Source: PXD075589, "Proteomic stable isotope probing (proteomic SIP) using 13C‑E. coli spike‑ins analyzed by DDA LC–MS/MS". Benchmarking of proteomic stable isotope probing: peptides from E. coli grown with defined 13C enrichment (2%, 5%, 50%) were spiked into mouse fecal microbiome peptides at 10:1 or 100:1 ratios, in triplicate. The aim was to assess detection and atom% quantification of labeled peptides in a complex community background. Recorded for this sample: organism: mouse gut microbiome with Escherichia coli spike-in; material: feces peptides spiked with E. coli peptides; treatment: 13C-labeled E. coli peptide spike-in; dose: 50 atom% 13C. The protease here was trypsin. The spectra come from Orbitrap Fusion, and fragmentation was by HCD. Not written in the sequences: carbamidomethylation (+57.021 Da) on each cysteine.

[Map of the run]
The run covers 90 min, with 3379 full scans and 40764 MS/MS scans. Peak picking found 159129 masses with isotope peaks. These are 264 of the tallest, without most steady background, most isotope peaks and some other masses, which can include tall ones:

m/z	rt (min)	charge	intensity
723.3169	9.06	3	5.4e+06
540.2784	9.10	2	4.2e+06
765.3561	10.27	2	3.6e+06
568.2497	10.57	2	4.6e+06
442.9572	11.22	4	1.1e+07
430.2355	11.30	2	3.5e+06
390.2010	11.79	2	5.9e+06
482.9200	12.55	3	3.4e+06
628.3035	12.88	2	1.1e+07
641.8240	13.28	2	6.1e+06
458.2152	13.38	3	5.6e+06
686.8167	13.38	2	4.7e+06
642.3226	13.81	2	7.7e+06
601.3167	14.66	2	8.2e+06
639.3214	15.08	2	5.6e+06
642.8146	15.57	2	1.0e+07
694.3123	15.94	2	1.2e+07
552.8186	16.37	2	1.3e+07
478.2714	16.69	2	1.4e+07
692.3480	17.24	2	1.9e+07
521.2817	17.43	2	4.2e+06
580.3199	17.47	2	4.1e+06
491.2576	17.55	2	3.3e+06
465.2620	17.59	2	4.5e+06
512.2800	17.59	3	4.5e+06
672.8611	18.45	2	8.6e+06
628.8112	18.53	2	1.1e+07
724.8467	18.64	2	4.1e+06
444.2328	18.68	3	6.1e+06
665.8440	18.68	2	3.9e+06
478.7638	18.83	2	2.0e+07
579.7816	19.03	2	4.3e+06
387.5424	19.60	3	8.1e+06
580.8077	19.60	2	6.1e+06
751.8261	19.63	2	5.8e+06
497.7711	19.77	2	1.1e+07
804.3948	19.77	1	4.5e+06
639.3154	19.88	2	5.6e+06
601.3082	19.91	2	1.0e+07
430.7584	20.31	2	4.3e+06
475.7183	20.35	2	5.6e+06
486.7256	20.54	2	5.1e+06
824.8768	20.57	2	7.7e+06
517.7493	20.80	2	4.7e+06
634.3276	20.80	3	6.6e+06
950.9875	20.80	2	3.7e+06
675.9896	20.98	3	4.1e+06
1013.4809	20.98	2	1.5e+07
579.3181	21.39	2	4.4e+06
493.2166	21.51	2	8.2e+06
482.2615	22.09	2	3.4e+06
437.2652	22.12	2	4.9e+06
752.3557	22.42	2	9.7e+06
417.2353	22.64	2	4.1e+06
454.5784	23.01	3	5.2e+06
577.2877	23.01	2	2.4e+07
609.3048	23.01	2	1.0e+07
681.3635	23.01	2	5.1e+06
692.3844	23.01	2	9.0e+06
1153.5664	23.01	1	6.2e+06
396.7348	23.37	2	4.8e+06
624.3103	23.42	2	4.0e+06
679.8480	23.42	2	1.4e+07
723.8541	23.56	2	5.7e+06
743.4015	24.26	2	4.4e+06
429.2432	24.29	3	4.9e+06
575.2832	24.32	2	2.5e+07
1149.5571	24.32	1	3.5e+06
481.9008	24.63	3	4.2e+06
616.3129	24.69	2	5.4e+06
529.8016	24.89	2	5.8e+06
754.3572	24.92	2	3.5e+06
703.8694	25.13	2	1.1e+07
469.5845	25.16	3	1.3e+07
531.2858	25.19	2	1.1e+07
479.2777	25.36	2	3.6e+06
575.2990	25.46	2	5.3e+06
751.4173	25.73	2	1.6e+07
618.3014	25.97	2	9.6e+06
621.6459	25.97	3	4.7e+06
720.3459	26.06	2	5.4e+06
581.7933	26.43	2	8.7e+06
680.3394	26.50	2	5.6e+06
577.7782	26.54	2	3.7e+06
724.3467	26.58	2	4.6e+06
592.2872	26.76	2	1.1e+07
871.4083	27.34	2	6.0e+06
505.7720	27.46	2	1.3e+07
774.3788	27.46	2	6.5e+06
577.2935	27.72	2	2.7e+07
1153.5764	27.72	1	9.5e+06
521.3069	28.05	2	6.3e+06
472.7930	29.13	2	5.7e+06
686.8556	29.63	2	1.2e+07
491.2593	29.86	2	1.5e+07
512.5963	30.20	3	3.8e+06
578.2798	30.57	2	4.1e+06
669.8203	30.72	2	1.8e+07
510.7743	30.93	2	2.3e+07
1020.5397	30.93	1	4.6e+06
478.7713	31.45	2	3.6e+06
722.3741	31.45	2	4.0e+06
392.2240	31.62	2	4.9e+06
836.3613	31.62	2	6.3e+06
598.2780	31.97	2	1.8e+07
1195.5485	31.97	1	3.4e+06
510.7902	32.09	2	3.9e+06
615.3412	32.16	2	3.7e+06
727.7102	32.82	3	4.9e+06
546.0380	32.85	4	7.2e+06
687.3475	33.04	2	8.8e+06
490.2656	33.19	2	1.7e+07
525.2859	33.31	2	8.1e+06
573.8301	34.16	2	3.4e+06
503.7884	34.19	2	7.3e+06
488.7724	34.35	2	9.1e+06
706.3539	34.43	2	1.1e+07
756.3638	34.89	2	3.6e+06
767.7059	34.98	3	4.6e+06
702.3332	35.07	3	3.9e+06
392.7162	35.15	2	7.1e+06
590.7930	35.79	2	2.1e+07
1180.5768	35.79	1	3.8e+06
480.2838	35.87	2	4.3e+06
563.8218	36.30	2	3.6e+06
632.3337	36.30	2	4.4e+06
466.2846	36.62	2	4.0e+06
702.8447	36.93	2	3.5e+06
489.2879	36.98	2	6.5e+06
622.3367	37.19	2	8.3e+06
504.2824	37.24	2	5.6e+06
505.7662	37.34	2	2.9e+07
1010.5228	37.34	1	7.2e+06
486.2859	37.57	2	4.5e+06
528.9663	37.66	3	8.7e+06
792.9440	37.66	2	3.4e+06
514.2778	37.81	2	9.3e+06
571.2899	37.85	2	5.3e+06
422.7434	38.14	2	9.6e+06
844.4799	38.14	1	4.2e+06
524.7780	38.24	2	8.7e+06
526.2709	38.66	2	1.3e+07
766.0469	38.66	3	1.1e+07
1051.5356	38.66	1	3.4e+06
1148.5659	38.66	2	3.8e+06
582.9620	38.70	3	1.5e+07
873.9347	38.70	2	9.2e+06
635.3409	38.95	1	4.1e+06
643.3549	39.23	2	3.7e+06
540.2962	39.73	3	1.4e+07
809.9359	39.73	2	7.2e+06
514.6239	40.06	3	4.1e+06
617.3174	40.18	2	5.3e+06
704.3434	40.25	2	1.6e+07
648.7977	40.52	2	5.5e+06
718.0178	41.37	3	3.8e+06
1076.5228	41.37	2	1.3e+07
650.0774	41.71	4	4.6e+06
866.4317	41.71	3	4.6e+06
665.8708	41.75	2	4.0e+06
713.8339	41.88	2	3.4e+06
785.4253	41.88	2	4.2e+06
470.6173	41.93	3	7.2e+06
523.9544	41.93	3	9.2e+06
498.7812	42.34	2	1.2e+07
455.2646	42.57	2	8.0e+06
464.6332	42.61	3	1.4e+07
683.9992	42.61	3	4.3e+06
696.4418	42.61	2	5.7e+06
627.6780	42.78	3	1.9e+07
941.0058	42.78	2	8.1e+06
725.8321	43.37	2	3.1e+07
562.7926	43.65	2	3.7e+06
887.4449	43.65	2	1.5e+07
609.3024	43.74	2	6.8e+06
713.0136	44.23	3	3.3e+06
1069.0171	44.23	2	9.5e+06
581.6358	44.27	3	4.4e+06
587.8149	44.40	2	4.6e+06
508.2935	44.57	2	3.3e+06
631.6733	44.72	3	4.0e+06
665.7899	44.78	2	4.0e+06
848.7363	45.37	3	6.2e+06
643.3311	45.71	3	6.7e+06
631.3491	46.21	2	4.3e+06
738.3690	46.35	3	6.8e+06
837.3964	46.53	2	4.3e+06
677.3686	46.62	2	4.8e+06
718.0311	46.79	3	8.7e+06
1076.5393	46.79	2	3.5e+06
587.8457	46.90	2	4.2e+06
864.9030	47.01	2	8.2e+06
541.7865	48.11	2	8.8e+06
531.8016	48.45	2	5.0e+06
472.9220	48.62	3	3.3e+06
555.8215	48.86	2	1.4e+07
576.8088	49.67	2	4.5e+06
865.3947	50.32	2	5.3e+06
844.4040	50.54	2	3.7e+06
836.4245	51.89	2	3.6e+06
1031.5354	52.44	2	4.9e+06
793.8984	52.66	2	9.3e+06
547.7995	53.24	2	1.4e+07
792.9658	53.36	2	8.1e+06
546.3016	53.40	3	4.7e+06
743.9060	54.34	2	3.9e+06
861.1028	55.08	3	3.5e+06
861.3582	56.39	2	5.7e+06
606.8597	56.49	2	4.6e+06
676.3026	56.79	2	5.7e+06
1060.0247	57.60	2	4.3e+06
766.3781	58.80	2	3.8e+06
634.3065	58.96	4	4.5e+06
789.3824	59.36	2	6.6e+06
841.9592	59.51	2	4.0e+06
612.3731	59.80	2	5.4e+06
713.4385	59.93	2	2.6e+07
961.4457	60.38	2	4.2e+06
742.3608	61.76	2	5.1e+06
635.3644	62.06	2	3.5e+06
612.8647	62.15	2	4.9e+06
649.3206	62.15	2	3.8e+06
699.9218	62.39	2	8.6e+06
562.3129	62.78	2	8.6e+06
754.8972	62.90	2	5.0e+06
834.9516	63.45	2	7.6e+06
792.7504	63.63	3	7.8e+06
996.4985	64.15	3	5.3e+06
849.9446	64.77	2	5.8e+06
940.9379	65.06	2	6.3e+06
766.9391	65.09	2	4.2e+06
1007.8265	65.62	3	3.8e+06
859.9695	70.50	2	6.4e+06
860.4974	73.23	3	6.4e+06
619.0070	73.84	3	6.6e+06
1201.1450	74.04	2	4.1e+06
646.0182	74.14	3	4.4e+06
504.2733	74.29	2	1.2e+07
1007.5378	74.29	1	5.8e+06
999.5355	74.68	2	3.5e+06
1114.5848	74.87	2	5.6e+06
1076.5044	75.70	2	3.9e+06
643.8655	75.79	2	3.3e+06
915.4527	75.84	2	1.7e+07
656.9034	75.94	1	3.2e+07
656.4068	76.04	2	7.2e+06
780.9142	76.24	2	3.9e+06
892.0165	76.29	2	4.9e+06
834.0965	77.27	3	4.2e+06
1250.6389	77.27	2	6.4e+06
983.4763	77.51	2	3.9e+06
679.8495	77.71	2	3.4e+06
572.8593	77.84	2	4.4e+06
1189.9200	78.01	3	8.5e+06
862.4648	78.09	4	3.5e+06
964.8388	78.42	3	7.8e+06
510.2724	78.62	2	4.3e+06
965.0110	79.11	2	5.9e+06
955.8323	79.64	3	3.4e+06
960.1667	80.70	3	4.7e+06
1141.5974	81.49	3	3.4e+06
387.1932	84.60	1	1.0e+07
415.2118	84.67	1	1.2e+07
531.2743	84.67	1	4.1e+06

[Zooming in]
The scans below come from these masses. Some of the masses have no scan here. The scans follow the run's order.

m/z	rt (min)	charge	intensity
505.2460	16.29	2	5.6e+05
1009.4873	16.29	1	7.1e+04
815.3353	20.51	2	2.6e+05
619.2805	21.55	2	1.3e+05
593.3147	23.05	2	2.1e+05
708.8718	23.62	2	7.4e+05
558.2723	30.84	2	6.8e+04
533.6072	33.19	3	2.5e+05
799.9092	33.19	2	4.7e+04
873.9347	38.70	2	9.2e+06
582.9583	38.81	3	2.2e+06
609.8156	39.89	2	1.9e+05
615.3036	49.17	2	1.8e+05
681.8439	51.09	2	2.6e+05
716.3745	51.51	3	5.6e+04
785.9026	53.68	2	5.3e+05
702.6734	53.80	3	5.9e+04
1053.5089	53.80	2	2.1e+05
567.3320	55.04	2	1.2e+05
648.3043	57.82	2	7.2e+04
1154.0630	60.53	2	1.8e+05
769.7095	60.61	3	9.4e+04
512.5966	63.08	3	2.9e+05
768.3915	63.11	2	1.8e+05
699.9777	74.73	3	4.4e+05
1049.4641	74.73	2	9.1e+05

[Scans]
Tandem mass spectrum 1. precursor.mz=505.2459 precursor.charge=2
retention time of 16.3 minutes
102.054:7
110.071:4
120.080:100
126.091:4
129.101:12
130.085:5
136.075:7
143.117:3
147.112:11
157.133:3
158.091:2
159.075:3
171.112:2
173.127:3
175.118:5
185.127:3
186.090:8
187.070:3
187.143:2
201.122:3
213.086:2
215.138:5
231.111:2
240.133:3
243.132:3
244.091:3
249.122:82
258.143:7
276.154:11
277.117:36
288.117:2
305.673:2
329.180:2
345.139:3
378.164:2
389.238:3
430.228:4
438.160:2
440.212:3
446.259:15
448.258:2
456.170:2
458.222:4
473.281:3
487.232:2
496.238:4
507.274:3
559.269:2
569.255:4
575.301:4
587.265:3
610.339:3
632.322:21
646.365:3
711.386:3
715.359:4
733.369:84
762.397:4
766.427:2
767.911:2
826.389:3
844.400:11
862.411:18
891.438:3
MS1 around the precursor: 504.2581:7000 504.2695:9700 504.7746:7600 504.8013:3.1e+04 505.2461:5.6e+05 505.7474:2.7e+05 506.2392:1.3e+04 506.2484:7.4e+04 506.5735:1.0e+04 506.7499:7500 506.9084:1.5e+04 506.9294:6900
Labelled peaks:
y_1	147.11
y_2	276.15
y_3	389.24
y_4	446.26
y_5	575.30
y_6	632.32
y_7	733.37
y_8	862.41
b_2	277.12
b_3	378.16
y_1-H2O	129.10
y_1-NH3	130.09
y_2-H2O	258.14
y_7-H2O	715.36
y_8-H2O	844.40
a_2	249.12
p-H2O++	496.24
internal GI-CO	143.12
internal TG	159.08
internal GI	171.11
internal GE	187.07
internal IE-CO	215.14
internal IE	243.13
internal GEG	244.09
internal ETG	288.12
internal TGEG	345.14
imm. E	102.05
imm. F	120.08
Peptide call: FETGEGIEK
Probability correct: 99%
Alternative assignments: none

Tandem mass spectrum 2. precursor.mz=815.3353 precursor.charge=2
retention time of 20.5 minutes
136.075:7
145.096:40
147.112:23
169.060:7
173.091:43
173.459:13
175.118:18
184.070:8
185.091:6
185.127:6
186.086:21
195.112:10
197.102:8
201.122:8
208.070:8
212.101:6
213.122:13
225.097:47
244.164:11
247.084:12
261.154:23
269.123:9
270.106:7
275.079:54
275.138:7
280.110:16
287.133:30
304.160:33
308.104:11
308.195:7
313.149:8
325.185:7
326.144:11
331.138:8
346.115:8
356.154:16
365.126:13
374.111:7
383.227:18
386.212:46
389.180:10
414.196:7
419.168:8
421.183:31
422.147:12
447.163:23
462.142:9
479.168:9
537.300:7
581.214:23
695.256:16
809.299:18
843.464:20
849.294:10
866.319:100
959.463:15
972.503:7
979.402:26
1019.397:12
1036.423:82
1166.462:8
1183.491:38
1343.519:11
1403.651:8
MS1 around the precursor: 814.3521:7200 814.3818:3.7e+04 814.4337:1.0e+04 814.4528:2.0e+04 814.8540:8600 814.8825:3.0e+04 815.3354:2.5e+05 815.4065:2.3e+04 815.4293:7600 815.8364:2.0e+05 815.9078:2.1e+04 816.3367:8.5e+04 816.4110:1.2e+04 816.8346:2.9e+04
Labelled peaks:
y_1	147.11
y_2	261.15
y_3	421.18
y_4	581.21
y_5	695.26
y_6	809.30
y_7	866.32
y_8	979.40
y_9	1036.42
y_10	1183.49
y_11	1343.52
b_2	173.09
b_3	287.13
b_4	447.16
y_7-NH3	849.29
y_9-NH3	1019.40
y_10-NH3	1166.46
b_3-H2O	269.12
b_3-NH3	270.11
a_2	145.10
a_4	419.17
internal AN	186.09
internal NC-CO	247.08
internal NC	275.08
internal CF-CO	280.11
internal CF	308.10
internal ANC	346.12
internal CFG	365.13
internal NCF	422.15
internal NCFG	479.17
Peptide call: TANCFGLGNNCCNK
Probability correct: 99%
Alternative assignments: none

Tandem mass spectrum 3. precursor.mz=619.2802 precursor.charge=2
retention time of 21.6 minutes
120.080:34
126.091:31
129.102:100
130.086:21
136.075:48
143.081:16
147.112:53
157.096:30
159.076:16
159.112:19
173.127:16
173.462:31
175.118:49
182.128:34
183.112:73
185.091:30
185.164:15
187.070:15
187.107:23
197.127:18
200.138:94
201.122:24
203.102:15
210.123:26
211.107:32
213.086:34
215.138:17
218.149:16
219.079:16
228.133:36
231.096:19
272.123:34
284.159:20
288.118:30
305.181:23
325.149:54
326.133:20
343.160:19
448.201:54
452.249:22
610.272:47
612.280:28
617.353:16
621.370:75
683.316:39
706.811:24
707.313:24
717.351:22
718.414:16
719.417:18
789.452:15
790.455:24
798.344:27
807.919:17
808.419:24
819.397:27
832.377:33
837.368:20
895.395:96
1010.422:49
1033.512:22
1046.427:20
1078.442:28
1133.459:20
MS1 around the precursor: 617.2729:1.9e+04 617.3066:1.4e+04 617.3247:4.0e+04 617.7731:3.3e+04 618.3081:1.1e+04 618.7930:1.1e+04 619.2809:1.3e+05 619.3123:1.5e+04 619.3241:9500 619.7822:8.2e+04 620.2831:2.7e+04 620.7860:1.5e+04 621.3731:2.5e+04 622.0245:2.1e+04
Labelled peaks:
y_1	147.11
y_2	218.15
y_3	305.18
y_4	452.25
y_5	612.28
y_6	683.32
y_7	798.34
y_8	895.40
y_8++	448.20
y_9	1010.42
b_2	228.13
b_3	343.16
y_1-H2O	129.10
y_1-NH3	130.09
y_2-NH3	201.12
b_2-H2O	210.12
b_2-NH3	211.11
b_3-H2O	325.15
b_3-NH3	326.13
a_2	200.14
p-H2O++	610.27
internal SA	159.08
internal DP-CO	185.09
internal DA	187.07
internal DP	213.09
imm. F	120.08
Peptide call: QVDPDACFSAK
Probability correct: 99%
Alternative assignments: none

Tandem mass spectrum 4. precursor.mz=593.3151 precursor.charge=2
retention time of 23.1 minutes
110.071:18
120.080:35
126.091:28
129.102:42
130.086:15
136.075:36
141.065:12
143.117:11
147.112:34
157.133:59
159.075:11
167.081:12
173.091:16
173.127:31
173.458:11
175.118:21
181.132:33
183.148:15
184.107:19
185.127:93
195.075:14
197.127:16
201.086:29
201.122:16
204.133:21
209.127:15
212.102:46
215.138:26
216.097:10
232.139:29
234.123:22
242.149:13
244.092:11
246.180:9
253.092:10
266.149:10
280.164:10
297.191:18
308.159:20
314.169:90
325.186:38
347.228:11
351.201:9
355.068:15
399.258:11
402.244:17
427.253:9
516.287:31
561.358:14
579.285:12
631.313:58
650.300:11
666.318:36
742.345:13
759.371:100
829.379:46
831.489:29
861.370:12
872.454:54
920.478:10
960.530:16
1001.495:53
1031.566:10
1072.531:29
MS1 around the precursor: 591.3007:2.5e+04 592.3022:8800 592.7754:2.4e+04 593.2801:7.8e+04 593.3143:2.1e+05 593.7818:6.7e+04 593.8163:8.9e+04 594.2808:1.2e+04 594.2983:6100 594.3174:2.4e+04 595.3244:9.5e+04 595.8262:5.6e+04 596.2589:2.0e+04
Labelled peaks:
y_1	175.12
y_2	232.14
y_4	402.24
y_5	516.29
y_6	631.31
y_7	759.37
y_8	872.45
y_9	1001.50
y_10	1072.53
b_2	185.13
b_3	314.17
b_4	427.25
y_7-NH3	742.35
a_2	157.13
a_4	399.26
internal AE-CO	173.09
internal AE	201.09
internal QD-CO	216.10
internal IQ	242.15
internal QD	244.09
Peptide call: IAEIQDNGIGR
Probability correct: 99%
Alternative assignments: none

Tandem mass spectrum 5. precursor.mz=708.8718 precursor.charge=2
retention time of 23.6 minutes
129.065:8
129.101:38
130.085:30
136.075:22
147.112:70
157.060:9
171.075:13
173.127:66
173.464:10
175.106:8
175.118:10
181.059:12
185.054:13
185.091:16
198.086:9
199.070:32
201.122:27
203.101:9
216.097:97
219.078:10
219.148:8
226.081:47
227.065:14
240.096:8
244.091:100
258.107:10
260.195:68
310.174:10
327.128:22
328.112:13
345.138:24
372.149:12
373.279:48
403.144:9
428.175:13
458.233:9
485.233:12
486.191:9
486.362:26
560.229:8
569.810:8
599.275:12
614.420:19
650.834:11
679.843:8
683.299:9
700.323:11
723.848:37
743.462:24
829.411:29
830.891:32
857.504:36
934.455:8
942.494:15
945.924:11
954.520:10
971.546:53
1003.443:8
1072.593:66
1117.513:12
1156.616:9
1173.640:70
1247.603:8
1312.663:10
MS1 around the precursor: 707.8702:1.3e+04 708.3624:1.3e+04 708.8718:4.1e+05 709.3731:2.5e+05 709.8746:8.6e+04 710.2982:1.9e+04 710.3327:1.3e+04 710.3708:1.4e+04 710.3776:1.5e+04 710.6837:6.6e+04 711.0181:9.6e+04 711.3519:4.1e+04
Labelled peaks:
y_1	147.11
y_2	260.20
y_3	373.28
y_4	486.36
y_5	614.42
y_6	743.46
y_7	857.50
y_8	971.55
y_9	1072.59
y_10	1173.64
b_2	244.09
b_3	345.14
b_5	560.23
y_1-H2O	129.10
y_1-NH3	130.09
y_8-NH3	954.52
y_10-NH3	1156.62
b_2-H2O	226.08
b_2-NH3	227.07
b_3-H2O	327.13
b_3-NH3	328.11
b_4-H2O	428.18
a_2	216.10
internal TT-CO	175.11
internal TT-H2O	185.09
internal TT	203.10
internal EQ-H2O	240.10
internal EQ	258.11
internal NEQ	372.15
internal NEQI	485.23
internal NNEQ	486.19
Peptide call: NETTNNEQIILK
Probability correct: 99%
Alternative assignments: none

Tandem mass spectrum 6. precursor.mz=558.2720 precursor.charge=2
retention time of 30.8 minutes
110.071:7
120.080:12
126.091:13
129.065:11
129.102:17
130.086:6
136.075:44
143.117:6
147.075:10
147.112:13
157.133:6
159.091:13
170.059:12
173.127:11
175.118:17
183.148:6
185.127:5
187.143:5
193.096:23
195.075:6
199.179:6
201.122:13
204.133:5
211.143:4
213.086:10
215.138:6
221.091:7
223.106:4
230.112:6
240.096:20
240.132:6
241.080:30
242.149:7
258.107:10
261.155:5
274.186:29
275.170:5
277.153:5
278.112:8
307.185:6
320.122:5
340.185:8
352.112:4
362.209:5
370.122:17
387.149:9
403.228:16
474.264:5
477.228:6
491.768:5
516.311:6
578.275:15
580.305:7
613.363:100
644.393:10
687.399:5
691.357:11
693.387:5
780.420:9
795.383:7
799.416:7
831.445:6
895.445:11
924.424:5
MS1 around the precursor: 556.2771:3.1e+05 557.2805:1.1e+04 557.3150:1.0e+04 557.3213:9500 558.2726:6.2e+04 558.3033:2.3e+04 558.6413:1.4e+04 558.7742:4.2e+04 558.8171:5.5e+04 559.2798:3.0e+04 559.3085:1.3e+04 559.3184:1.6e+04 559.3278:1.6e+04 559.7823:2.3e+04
Labelled peaks:
y_1	147.11
y_2	204.13
y_5	477.23
y_6	578.28
y_7	691.36
y_9	895.45
b_2	221.09
b_3	278.11
y_1-H2O	129.10
y_1-NH3	130.09
y_5-H2O++	230.11
a_2	193.10
imm. F	120.08
imm. Y	136.08
Peptide call: GYGFITGTDGK
Probability correct: 99%
Alternative assignments: none

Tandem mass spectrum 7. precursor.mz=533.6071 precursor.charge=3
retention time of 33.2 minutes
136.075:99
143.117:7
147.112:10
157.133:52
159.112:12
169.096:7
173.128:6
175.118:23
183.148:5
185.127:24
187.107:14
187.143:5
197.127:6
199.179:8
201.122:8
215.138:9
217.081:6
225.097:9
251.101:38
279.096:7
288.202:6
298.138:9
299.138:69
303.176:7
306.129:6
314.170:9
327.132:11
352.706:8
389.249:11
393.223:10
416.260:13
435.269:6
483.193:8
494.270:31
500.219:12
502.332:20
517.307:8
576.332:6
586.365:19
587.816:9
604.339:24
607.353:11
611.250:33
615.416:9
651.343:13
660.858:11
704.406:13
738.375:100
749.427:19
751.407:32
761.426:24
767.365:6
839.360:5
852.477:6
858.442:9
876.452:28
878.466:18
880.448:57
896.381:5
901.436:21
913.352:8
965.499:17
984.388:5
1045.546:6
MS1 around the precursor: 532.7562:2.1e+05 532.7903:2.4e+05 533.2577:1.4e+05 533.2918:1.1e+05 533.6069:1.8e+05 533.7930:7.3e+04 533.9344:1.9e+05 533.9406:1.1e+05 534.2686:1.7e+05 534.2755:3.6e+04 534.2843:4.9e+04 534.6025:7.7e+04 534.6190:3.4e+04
Labelled peaks:
y_1	147.11
y_3	389.25
y_4	502.33
y_5	615.42
y_9	1045.55
y_11++	660.86
b_2	279.10
b_7	913.35
b_8	984.39
a_2	251.10
imm. Y	136.08
Peptide call: DYFKEDDALLNKK
Probability correct: 99%
Alternative assignments: none

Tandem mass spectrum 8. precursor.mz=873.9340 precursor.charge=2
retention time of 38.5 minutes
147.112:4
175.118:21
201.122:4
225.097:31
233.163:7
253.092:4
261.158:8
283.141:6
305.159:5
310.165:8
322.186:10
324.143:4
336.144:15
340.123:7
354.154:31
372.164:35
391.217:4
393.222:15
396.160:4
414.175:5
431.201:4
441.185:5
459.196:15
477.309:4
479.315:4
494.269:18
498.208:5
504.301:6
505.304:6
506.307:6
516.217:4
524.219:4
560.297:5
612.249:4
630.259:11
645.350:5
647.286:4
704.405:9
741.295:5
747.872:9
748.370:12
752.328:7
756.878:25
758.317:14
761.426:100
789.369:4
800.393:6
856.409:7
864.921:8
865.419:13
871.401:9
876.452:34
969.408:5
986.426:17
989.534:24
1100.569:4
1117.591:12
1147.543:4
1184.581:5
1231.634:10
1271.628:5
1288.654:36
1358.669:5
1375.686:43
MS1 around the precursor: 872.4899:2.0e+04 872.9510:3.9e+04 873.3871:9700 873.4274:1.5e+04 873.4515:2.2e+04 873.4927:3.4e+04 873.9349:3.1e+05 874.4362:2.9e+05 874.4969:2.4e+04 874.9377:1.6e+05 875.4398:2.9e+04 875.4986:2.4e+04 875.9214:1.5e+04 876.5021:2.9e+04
Labelled peaks:
y_1	175.12
y_2	322.19
y_3	393.22
y_4	494.27
y_6	704.41
y_7	761.43
y_8	876.45
y_9	989.53
y_10	1117.59
y_11	1231.63
y_12	1288.65
y_13	1375.69
y_14++	756.88
y_15++	800.39
b_3	372.16
b_4	459.20
b_5	516.22
b_6	630.26
b_7	758.32
b_8	871.40
b_9	986.43
y_2-NH3	305.16
y_10-NH3	1100.57
y_12-NH3	1271.63
y_13-NH3	1358.67
y_14-H2O++	747.87
y_14-NH3++	748.37
b_3-H2O	354.15
b_4-H2O	441.19
b_5-H2O	498.21
b_6-H2O	612.25
b_7-NH3	741.30
b_9-NH3	969.41
a_4	431.20
p-H2O++	864.92
p-NH3++	865.42
internal SH	225.10
internal HSGN	396.16
Peptide call: FSHSGNQLDGPITAFR
Probability correct: 99%
Alternative assignments: none

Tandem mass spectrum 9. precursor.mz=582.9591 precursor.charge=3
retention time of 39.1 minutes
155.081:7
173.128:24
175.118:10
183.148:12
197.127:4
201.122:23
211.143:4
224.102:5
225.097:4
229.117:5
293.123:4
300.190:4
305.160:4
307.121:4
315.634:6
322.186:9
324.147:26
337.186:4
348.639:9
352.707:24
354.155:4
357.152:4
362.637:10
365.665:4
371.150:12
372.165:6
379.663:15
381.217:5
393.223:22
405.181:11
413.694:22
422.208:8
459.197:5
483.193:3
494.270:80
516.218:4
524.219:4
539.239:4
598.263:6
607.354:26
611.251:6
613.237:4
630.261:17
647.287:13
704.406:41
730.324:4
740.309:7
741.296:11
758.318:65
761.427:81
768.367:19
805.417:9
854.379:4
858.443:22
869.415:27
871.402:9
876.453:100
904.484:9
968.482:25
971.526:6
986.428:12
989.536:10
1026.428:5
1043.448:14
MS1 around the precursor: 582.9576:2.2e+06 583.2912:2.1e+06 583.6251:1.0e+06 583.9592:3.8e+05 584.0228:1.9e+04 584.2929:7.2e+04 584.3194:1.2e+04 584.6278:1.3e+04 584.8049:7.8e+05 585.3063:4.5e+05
Same neutral mass as scan 8, at another charge. Shared peaks include scan 8's y_1, y_2, y_3, y_4, y_6, y_7, y_8 and y_9.
Labelled peaks:
y_1	175.12
y_2	322.19
y_3	393.22
y_4	494.27
y_5	607.35
y_6	704.41
y_6++	352.71
y_7	761.43
y_7++	381.22
y_8	876.45
y_9	989.54
b_3	372.17
b_4	459.20
b_5	516.22
b_6	630.26
b_6++	315.63
b_7	758.32
b_7++	379.66
b_8	871.40
b_9	986.43
b_10	1043.45
y_2-NH3	305.16
y_8-H2O	858.44
y_9-H2O	971.53
b_3-H2O	354.16
b_6-NH3	613.24
b_6-NH3++	307.12
b_7-H2O	740.31
b_7-NH3	741.30
b_7-NH3++	371.15
b_8-NH3	854.38
b_10-NH3	1026.43
a_7	730.32
internal GP	155.08
internal PI-CO	183.15
internal LD-CO	201.12
internal PI	211.14
internal SH	225.10
internal LD	229.12
Peptide call: FSHSGNQLDGPITAFR
Probability correct: 99%
Alternative assignments: none

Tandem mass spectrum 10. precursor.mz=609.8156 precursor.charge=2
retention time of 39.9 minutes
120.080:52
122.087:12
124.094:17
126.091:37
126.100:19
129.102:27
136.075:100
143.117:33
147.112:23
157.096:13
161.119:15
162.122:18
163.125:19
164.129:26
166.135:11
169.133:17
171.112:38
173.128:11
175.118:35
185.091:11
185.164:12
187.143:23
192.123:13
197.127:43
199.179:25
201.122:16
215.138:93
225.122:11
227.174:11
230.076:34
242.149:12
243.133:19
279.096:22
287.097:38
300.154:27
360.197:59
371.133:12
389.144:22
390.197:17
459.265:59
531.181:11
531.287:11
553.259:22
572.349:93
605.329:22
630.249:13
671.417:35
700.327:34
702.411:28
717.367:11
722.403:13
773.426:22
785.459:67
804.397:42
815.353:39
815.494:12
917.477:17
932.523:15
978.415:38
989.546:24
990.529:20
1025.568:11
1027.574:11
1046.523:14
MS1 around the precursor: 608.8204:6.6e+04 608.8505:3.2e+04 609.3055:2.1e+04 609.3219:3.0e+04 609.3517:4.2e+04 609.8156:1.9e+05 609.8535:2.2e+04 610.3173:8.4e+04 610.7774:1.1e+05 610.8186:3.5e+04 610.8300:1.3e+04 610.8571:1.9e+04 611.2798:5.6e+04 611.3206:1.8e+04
Labelled peaks:
y_1	175.12
y_3	360.20
y_4	459.27
y_5	572.35
y_6	671.42
y_7	785.46
y_8	932.52
y_9	989.55
b_2	230.08
b_3	287.10
b_5-NH3	531.18
b_6-NH3	630.25
imm. F	120.08
Peptide call: DNGFNVIVGQR
Probability correct: 99%
Alternative assignments: none

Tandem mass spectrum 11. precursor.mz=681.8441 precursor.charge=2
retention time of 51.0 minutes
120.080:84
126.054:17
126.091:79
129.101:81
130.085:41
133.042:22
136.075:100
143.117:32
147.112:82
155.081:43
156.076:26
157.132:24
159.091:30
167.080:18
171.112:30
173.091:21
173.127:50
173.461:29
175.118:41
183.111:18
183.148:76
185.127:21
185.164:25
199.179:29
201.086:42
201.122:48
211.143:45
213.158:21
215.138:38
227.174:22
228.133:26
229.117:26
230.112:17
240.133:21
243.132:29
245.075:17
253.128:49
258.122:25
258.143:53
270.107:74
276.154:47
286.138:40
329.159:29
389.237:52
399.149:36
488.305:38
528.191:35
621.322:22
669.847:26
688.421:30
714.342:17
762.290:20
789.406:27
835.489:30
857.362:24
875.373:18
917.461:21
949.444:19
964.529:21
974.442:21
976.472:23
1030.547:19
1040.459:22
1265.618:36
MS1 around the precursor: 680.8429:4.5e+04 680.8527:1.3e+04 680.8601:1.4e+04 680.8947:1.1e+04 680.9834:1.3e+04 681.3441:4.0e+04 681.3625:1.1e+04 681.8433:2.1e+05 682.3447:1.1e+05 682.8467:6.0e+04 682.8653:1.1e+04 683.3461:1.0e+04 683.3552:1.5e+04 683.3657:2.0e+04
Labelled peaks:
y_1	147.11
y_2	276.15
y_3	389.24
y_4	488.31
y_6	688.42
y_7	835.49
y_8	964.53
y_11	1265.62
b_2	155.08
b_3	270.11
b_4	399.15
b_5	528.19
b_7	762.29
b_8	875.37
b_9	974.44
y_1-H2O	129.10
y_1-NH3	130.09
y_2-H2O	258.14
b_8-H2O	857.36
imm. F	120.08
Peptide call: PGDEEFSIVLEK
Probability correct: 99%
Alternative assignments: none

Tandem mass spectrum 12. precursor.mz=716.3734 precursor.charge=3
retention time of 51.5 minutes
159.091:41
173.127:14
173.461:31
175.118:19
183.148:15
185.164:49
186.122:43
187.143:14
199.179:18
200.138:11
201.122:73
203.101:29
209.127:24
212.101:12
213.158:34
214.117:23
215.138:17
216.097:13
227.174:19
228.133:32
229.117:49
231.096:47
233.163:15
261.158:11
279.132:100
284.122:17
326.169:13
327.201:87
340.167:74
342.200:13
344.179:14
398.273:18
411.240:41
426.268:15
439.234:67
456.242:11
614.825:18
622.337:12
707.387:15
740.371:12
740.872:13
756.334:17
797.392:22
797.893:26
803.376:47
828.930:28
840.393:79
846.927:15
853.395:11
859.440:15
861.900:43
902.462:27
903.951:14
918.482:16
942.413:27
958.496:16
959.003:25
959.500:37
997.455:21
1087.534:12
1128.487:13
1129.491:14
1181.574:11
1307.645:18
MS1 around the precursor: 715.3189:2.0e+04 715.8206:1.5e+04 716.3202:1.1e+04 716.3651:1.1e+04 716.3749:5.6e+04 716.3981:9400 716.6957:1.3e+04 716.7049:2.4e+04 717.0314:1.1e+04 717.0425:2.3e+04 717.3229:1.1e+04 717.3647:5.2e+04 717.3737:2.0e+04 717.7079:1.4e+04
Labelled peaks:
y_1	175.12
y_12++	622.34
y_14++	707.39
y_16++	828.93
y_17++	902.46
y_18++	959.00
b_2	231.10
b_3	344.18
y_8-NH3	803.38
b_3-H2O	326.17
a_2	203.10
y_18++ M+1	959.50
Peptide call: TELFNEGIRPAVDSGLSVSR
Probability correct: 90%
Alternative assignments: none

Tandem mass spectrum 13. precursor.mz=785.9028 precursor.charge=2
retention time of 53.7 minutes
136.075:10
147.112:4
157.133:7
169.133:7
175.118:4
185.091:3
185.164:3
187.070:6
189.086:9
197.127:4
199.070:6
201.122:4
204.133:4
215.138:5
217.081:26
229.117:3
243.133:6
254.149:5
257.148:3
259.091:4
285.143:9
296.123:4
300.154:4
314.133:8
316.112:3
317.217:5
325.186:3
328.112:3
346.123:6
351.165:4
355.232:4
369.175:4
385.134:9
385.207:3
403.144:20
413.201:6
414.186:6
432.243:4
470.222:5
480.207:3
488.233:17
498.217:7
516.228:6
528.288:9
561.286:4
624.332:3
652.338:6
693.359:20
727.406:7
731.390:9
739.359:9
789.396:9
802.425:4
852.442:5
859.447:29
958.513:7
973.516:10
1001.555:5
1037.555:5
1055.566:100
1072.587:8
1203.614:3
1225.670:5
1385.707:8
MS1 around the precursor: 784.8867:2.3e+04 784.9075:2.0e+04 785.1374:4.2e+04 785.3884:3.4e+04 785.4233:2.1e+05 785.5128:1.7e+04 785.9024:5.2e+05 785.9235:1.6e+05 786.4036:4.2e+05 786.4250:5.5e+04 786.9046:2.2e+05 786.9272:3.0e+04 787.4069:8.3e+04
Labelled peaks:
y_1	147.11
y_2	204.13
y_3	317.22
y_4	432.24
y_5	561.29
y_7	731.39
y_8	802.43
y_9	859.45
b_2	217.08
b_2-H2O	199.07
a_2	189.09
Peptide call: SEDGLPIGAGLEDLGK
Probability correct: 99%
Alternative assignments: none

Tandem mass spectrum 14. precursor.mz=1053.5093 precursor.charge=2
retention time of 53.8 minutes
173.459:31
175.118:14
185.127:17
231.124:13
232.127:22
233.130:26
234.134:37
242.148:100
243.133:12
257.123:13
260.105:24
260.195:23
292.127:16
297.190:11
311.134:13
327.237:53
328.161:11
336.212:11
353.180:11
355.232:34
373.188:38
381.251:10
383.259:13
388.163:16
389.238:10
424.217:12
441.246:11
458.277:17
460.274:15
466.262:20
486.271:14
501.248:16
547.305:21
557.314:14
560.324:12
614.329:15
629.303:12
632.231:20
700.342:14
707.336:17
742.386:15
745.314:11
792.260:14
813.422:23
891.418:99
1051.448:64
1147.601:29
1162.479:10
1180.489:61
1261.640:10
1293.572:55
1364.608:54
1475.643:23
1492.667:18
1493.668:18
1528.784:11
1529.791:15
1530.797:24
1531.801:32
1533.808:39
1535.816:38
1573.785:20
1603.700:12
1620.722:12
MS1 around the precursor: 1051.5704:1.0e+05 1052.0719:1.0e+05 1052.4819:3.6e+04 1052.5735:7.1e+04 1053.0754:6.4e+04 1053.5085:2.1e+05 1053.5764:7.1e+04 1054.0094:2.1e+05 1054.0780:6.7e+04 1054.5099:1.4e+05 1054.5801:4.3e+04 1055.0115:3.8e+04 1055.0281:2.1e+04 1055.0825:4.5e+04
Labelled peaks:
y_2	260.20
y_3	389.24
y_4	460.27
y_5	547.31
y_6	707.34
y_8	891.42
y_9	1051.45
y_10	1180.49
y_11	1293.57
y_12	1364.61
y_13	1492.67
y_14	1620.72
b_2	185.13
b_3	242.15
b_4	355.23
b_5	486.27
b_6	614.33
b_7	742.39
b_8	813.42
y_10-H2O	1162.48
y_13-NH3	1475.64
y_14-NH3	1603.70
a_4	327.24
a_5	458.28
internal LE	243.13
internal QQ	257.12
internal MQ	260.11
internal QQA	328.16
internal LMQ	373.19
internal MQQ	388.16
internal QQAL	441.25
internal LMQQ	501.25
internal PSCSAE	632.23
y_13 M+1	1493.67
Peptide call: IAGLMQQALECPSCSAEIK
Probability correct: 99%
Alternative assignments: none

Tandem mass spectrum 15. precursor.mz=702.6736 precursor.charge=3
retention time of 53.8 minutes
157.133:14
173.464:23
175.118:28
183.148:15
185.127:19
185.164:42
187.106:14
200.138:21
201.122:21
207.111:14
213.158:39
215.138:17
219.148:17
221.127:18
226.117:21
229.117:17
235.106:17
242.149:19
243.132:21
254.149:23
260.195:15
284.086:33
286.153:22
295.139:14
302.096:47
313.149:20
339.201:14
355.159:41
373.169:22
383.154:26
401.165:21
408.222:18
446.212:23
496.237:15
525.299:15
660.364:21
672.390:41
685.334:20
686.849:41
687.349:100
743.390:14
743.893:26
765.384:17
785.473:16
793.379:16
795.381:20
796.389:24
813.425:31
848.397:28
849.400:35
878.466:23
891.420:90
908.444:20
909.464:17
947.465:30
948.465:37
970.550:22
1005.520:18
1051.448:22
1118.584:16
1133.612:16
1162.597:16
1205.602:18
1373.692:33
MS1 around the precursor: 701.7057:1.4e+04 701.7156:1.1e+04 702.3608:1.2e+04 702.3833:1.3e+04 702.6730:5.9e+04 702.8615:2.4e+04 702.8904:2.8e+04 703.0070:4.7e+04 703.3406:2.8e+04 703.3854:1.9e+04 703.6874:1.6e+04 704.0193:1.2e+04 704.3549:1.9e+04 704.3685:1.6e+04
Same neutral mass as scan 14, in a different charge state and at about the same time. The peaks in common include that scan's b_2, b_3, b_8, y_2, y_8 and y_9.
Labelled peaks:
y_2	260.20
y_8	891.42
y_8++	446.21
y_9	1051.45
b_2	185.13
b_3	242.15
b_8	813.43
a_2	157.13
Peptide call: IAGLMQQALECPSCSAEIK
Probability correct: 90%
Alternative assignments: none

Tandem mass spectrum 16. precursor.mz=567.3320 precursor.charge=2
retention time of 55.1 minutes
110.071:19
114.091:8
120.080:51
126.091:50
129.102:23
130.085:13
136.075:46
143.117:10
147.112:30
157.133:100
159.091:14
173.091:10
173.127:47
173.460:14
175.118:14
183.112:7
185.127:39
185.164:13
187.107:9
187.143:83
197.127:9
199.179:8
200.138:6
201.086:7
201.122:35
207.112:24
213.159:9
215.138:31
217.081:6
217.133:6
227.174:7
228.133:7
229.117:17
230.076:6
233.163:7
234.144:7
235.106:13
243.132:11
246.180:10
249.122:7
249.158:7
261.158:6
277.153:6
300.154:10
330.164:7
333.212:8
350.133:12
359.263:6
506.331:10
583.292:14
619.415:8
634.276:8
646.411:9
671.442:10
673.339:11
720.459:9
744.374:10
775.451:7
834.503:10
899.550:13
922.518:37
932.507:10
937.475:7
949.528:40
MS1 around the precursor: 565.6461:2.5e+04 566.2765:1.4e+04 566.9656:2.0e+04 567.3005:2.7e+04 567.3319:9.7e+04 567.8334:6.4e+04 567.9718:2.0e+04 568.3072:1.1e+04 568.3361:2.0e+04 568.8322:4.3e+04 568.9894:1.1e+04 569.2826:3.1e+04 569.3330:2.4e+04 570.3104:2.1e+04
Labelled peaks:
y_1	147.11
y_2	246.18
y_3	359.26
y_4	506.33
y_5	619.42
y_6	720.46
y_7	834.50
y_8	949.53
b_2	185.13
b_3	300.15
y_1-H2O	129.10
y_1-NH3	130.09
y_8-NH3	932.51
a_2	157.13
imm. F	120.08
Peptide call: ALDNTLFLVK
Probability correct: 99%
Alternative assignments: none

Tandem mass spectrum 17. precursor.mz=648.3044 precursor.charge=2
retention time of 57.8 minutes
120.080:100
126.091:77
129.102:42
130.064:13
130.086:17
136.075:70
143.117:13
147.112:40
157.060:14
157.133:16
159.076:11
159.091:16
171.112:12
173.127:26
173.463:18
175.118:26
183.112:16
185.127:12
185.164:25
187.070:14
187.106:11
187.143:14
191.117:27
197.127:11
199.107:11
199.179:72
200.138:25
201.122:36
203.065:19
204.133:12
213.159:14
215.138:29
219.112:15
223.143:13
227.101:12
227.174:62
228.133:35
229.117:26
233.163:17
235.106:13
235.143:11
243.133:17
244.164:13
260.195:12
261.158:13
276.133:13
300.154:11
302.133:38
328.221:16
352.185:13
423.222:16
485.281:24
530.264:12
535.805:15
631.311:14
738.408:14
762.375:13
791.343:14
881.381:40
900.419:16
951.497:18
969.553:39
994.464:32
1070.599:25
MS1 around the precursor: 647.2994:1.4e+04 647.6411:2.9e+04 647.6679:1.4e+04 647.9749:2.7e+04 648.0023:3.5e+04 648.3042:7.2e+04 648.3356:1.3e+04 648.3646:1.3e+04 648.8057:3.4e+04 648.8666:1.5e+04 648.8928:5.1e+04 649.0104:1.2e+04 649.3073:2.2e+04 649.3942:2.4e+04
Labelled peaks:
y_1	147.11
y_2	260.20
y_7	881.38
y_8	994.46
b_2	203.07
b_3	302.13
y_1-H2O	129.10
y_1-NH3	130.09
imm. F	120.08
Peptide call: SDVLDDFDEIK
Probability correct: 99%
Alternative assignments: none

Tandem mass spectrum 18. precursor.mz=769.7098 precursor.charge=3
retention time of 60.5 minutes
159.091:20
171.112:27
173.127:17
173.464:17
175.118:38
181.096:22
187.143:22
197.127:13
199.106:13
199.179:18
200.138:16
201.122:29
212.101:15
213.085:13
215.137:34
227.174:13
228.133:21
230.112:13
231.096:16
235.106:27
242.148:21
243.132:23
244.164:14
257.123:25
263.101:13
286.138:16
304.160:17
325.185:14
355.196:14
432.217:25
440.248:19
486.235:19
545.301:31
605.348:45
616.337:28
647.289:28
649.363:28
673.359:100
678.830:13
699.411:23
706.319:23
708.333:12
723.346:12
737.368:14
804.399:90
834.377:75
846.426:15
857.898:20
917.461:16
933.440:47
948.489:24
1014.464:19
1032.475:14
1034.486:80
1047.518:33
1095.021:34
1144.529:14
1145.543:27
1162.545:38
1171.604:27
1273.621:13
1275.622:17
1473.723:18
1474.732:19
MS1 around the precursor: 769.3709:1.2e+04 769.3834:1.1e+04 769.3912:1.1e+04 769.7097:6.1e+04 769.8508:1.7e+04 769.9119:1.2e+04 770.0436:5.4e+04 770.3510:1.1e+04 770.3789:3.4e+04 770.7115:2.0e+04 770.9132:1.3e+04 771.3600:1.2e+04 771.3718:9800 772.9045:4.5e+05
Labelled peaks:
y_1	175.12
y_2	304.16
y_3	432.22
y_4	545.30
y_5	616.34
y_6	673.36
y_7	804.40
y_8	933.44
y_9	1034.49
y_10	1162.55
y_11	1275.62
y_13	1473.72
y_13++	737.37
b_5	486.24
b_7	706.32
b_8	834.38
b_10	1032.48
b_12	1273.62
y_10-H2O	1144.53
b_10-H2O	1014.46
internal AV	171.11
internal PT-H2O	181.10
internal TL-CO	187.14
internal TL-H2O	197.13
internal PT	199.11
internal QT-H2O	212.10
internal TE-H2O	213.09
internal TL	215.14
internal AVG	228.13
internal QT	230.11
internal TE	231.10
internal LQ	242.15
internal PSAV	355.20
internal QPTL	440.25
y_13 M+1	1474.73
Peptide call: MPSAVGYQPTLQTEMGALQER
Probability correct: 99%
Alternative assignments: none

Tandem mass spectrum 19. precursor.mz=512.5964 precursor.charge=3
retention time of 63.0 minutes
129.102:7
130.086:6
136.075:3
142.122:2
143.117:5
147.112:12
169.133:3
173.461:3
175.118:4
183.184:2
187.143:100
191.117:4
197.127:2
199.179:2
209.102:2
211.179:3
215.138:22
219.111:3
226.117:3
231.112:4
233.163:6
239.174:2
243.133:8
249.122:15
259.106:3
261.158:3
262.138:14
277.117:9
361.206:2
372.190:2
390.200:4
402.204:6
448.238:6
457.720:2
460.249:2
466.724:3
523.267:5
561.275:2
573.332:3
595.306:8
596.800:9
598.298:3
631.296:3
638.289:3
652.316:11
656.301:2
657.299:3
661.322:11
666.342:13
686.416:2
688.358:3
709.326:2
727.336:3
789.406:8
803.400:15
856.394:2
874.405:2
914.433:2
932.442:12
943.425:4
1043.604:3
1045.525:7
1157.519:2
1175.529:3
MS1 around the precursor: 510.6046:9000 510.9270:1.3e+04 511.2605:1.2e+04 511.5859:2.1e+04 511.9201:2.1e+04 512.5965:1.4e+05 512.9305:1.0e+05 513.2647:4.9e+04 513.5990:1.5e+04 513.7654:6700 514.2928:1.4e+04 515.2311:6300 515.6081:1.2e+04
Labelled peaks:
y_1	147.11
y_2	262.14
y_3	361.21
y_4	448.24
y_5	595.31
y_6	666.34
y_7	803.40
y_7++	402.20
y_8	932.44
y_8++	466.72
y_9	1045.53
y_9++	523.27
y_10++	596.80
y_11++	661.32
b_2	215.14
y_1-H2O	129.10
y_1-NH3	130.09
y_8-H2O	914.43
y_8-H2O++	457.72
y_11-H2O++	652.32
b_2-H2O	197.13
a_2	187.14
internal AF-CO	191.12
internal HA	209.10
internal AF	219.11
internal FL-CO	233.16
internal LE	243.13
internal EF-CO	249.12
internal EF-H2O	259.11
internal FL	261.16
internal EF	277.12
internal LEF-H2O	372.19
internal LEF	390.20
Peptide call: TLEFLEHAFSVDK
Probability correct: 99%
Alternative assignments: none

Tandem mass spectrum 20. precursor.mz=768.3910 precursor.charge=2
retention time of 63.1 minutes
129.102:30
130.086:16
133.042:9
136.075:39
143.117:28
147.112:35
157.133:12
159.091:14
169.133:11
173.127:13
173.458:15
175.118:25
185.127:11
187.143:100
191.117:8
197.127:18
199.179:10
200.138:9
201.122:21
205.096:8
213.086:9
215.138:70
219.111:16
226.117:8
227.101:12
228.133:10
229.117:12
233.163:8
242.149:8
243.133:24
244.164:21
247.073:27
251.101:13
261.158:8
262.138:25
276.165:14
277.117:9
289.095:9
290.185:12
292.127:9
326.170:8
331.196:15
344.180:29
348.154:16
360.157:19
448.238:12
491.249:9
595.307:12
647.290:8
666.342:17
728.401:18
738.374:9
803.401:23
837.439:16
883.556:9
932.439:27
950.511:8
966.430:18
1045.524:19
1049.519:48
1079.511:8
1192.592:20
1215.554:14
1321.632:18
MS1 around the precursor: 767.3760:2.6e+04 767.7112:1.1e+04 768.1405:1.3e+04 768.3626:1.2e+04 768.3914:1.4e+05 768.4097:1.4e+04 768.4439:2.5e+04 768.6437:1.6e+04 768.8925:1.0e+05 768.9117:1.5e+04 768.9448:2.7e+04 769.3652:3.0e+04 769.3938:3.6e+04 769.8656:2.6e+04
The same neutral mass as scan 19, in a different charge state and at about the same time. Recurring here: scan 19's y_1, y_2, y_4, y_5, y_6, y_7, y_8 and y_9.
Labelled peaks:
y_1	147.11
y_2	262.14
y_4	448.24
y_5	595.31
y_6	666.34
y_7	803.40
y_8	932.44
y_9	1045.52
y_10	1192.59
y_11	1321.63
b_2	215.14
b_3	344.18
b_4	491.25
y_1-H2O	129.10
y_1-NH3	130.09
b_2-H2O	197.13
b_3-H2O	326.17
a_2	187.14
Peptide call: TLEFLEHAFSVDK
Probability correct: 99%
Alternative assignments: none

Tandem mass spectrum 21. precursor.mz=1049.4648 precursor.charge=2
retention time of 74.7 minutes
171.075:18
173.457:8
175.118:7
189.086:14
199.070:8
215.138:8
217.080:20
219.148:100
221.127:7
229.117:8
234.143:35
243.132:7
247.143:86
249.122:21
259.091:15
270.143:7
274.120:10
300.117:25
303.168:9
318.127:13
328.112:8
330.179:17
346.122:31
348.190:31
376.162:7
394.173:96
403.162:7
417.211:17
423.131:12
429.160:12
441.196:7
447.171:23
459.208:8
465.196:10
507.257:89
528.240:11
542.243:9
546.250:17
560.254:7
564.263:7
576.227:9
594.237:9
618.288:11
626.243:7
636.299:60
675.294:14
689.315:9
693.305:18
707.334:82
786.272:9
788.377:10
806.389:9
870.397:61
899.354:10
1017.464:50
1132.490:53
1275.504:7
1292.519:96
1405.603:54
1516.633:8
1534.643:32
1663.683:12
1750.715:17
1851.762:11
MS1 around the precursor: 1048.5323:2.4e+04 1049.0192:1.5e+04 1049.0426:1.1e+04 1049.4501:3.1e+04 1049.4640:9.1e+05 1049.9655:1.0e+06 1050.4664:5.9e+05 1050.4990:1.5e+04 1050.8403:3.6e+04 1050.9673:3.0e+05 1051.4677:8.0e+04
Labelled peaks:
y_2	234.14
y_3	394.17
y_4	507.26
y_5	636.30
y_6	707.33
y_7	870.40
y_8	1017.46
y_9	1132.49
y_10	1292.52
y_11	1405.60
y_12	1534.64
y_13	1663.68
y_14	1750.72
y_15	1851.76
b_2	247.14
b_3	348.19
b_5	564.26
b_6	693.31
b_7	806.39
y_3-H2O	376.16
y_5-H2O	618.29
y_10-NH3	1275.50
y_12-H2O	1516.63
b_3-H2O	330.18
b_4-H2O	417.21
b_5-H2O	546.25
b_6-H2O	675.29
b_7-H2O	788.38
a_2	219.15
internal TS-H2O	171.08
internal TS	189.09
internal SE-H2O	199.07
internal EL-CO	215.14
internal SE	217.08
internal FT-CO	221.13
internal EL	243.13
internal FT	249.12
internal EE	259.09
internal LC	274.12
internal TSE-H2O	300.12
internal TSE	318.13
internal SEE-H2O	328.11
internal SEE	346.12
internal ELC	403.16
internal CDF	423.13
internal TSEE	447.17
internal SEEL	459.21
internal FTSE	465.20
Peptide call: VFTSEELCDFYAELCSK
Probability correct: 99%
Alternative assignments: none

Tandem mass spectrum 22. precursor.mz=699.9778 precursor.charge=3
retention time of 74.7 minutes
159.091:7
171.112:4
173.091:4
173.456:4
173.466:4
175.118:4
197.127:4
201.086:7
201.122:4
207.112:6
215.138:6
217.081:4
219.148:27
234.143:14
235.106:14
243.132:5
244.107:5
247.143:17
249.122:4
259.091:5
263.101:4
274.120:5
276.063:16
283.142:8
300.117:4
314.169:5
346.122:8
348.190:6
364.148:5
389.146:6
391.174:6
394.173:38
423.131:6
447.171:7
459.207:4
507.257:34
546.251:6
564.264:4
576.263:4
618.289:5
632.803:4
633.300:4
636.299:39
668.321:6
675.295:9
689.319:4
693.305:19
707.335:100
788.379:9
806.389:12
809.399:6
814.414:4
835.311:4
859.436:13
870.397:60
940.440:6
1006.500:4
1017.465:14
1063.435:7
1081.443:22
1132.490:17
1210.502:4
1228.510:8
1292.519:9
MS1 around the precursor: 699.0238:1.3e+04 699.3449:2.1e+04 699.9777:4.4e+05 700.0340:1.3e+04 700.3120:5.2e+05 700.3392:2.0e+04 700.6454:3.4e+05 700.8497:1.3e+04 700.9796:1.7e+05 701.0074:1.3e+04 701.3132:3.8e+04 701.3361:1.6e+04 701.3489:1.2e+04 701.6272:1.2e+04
The same neutral mass as scan 21, in a different charge state and at about the same time. The peaks in common include scan 21's y_3, y_4, y_5, y_6, y_7, y_8, y_9 and y_10.
Labelled peaks:
y_2	234.14
y_3	394.17
y_4	507.26
y_5	636.30
y_6	707.34
y_7	870.40
y_8	1017.47
y_9	1132.49
y_10	1292.52
b_2	247.14
b_3	348.19
b_5	564.26
b_6	693.31
b_7	806.39
b_9	1081.44
b_10	1228.51
y_5-H2O	618.29
y_6-H2O	689.32
b_5-H2O	546.25
b_6-H2O	675.30
b_7-H2O	788.38
b_9-H2O	1063.44
b_10-H2O	1210.50
a_2	219.15
internal AE-CO	173.09
internal AE	201.09
internal YA-CO	207.11
internal EL-CO	215.14
internal SE	217.08
internal YA	235.11
internal EL	243.13
internal FT	249.12
internal EE	259.09
internal DF	263.10
internal LC	274.12
internal CD	276.06
internal AEL	314.17
internal SEE	346.12
internal YAE	364.15
internal LCD	389.15
internal CDF	423.13
internal TSEE	447.17
internal SEEL	459.21
Peptide call: VFTSEELCDFYAELCSK
Probability correct: 99%
Alternative assignments: none

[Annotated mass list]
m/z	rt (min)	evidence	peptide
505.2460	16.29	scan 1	FETGEGIEK
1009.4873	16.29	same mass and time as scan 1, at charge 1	FETGEGIEK
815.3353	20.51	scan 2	TANCFGLGNNCCNK
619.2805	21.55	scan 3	QVDPDACFSAK
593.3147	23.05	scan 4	IAEIQDNGIGR
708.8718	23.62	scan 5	NETTNNEQIILK
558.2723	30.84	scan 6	GYGFITGTDGK
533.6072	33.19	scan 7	DYFKEDDALLNKK
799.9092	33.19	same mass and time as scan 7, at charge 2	DYFKEDDALLNKK
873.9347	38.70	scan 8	FSHSGNQLDGPITAFR
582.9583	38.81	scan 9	FSHSGNQLDGPITAFR
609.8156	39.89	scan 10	DNGFNVIVGQR
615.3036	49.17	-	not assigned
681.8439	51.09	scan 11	PGDEEFSIVLEK
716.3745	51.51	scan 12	TELFNEGIRPAVDSGLSVSR
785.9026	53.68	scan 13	SEDGLPIGAGLEDLGK
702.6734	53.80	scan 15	IAGLMQQALECPSCSAEIK
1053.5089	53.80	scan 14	IAGLMQQALECPSCSAEIK
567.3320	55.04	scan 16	ALDNTLFLVK
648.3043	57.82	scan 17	SDVLDDFDEIK
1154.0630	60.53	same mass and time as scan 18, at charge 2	MPSAVGYQPTLQTEMGALQER
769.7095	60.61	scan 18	MPSAVGYQPTLQTEMGALQER
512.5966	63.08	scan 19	TLEFLEHAFSVDK
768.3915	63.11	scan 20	TLEFLEHAFSVDK
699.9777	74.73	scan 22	VFTSEELCDFYAELCSK
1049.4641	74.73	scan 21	VFTSEELCDFYAELCSK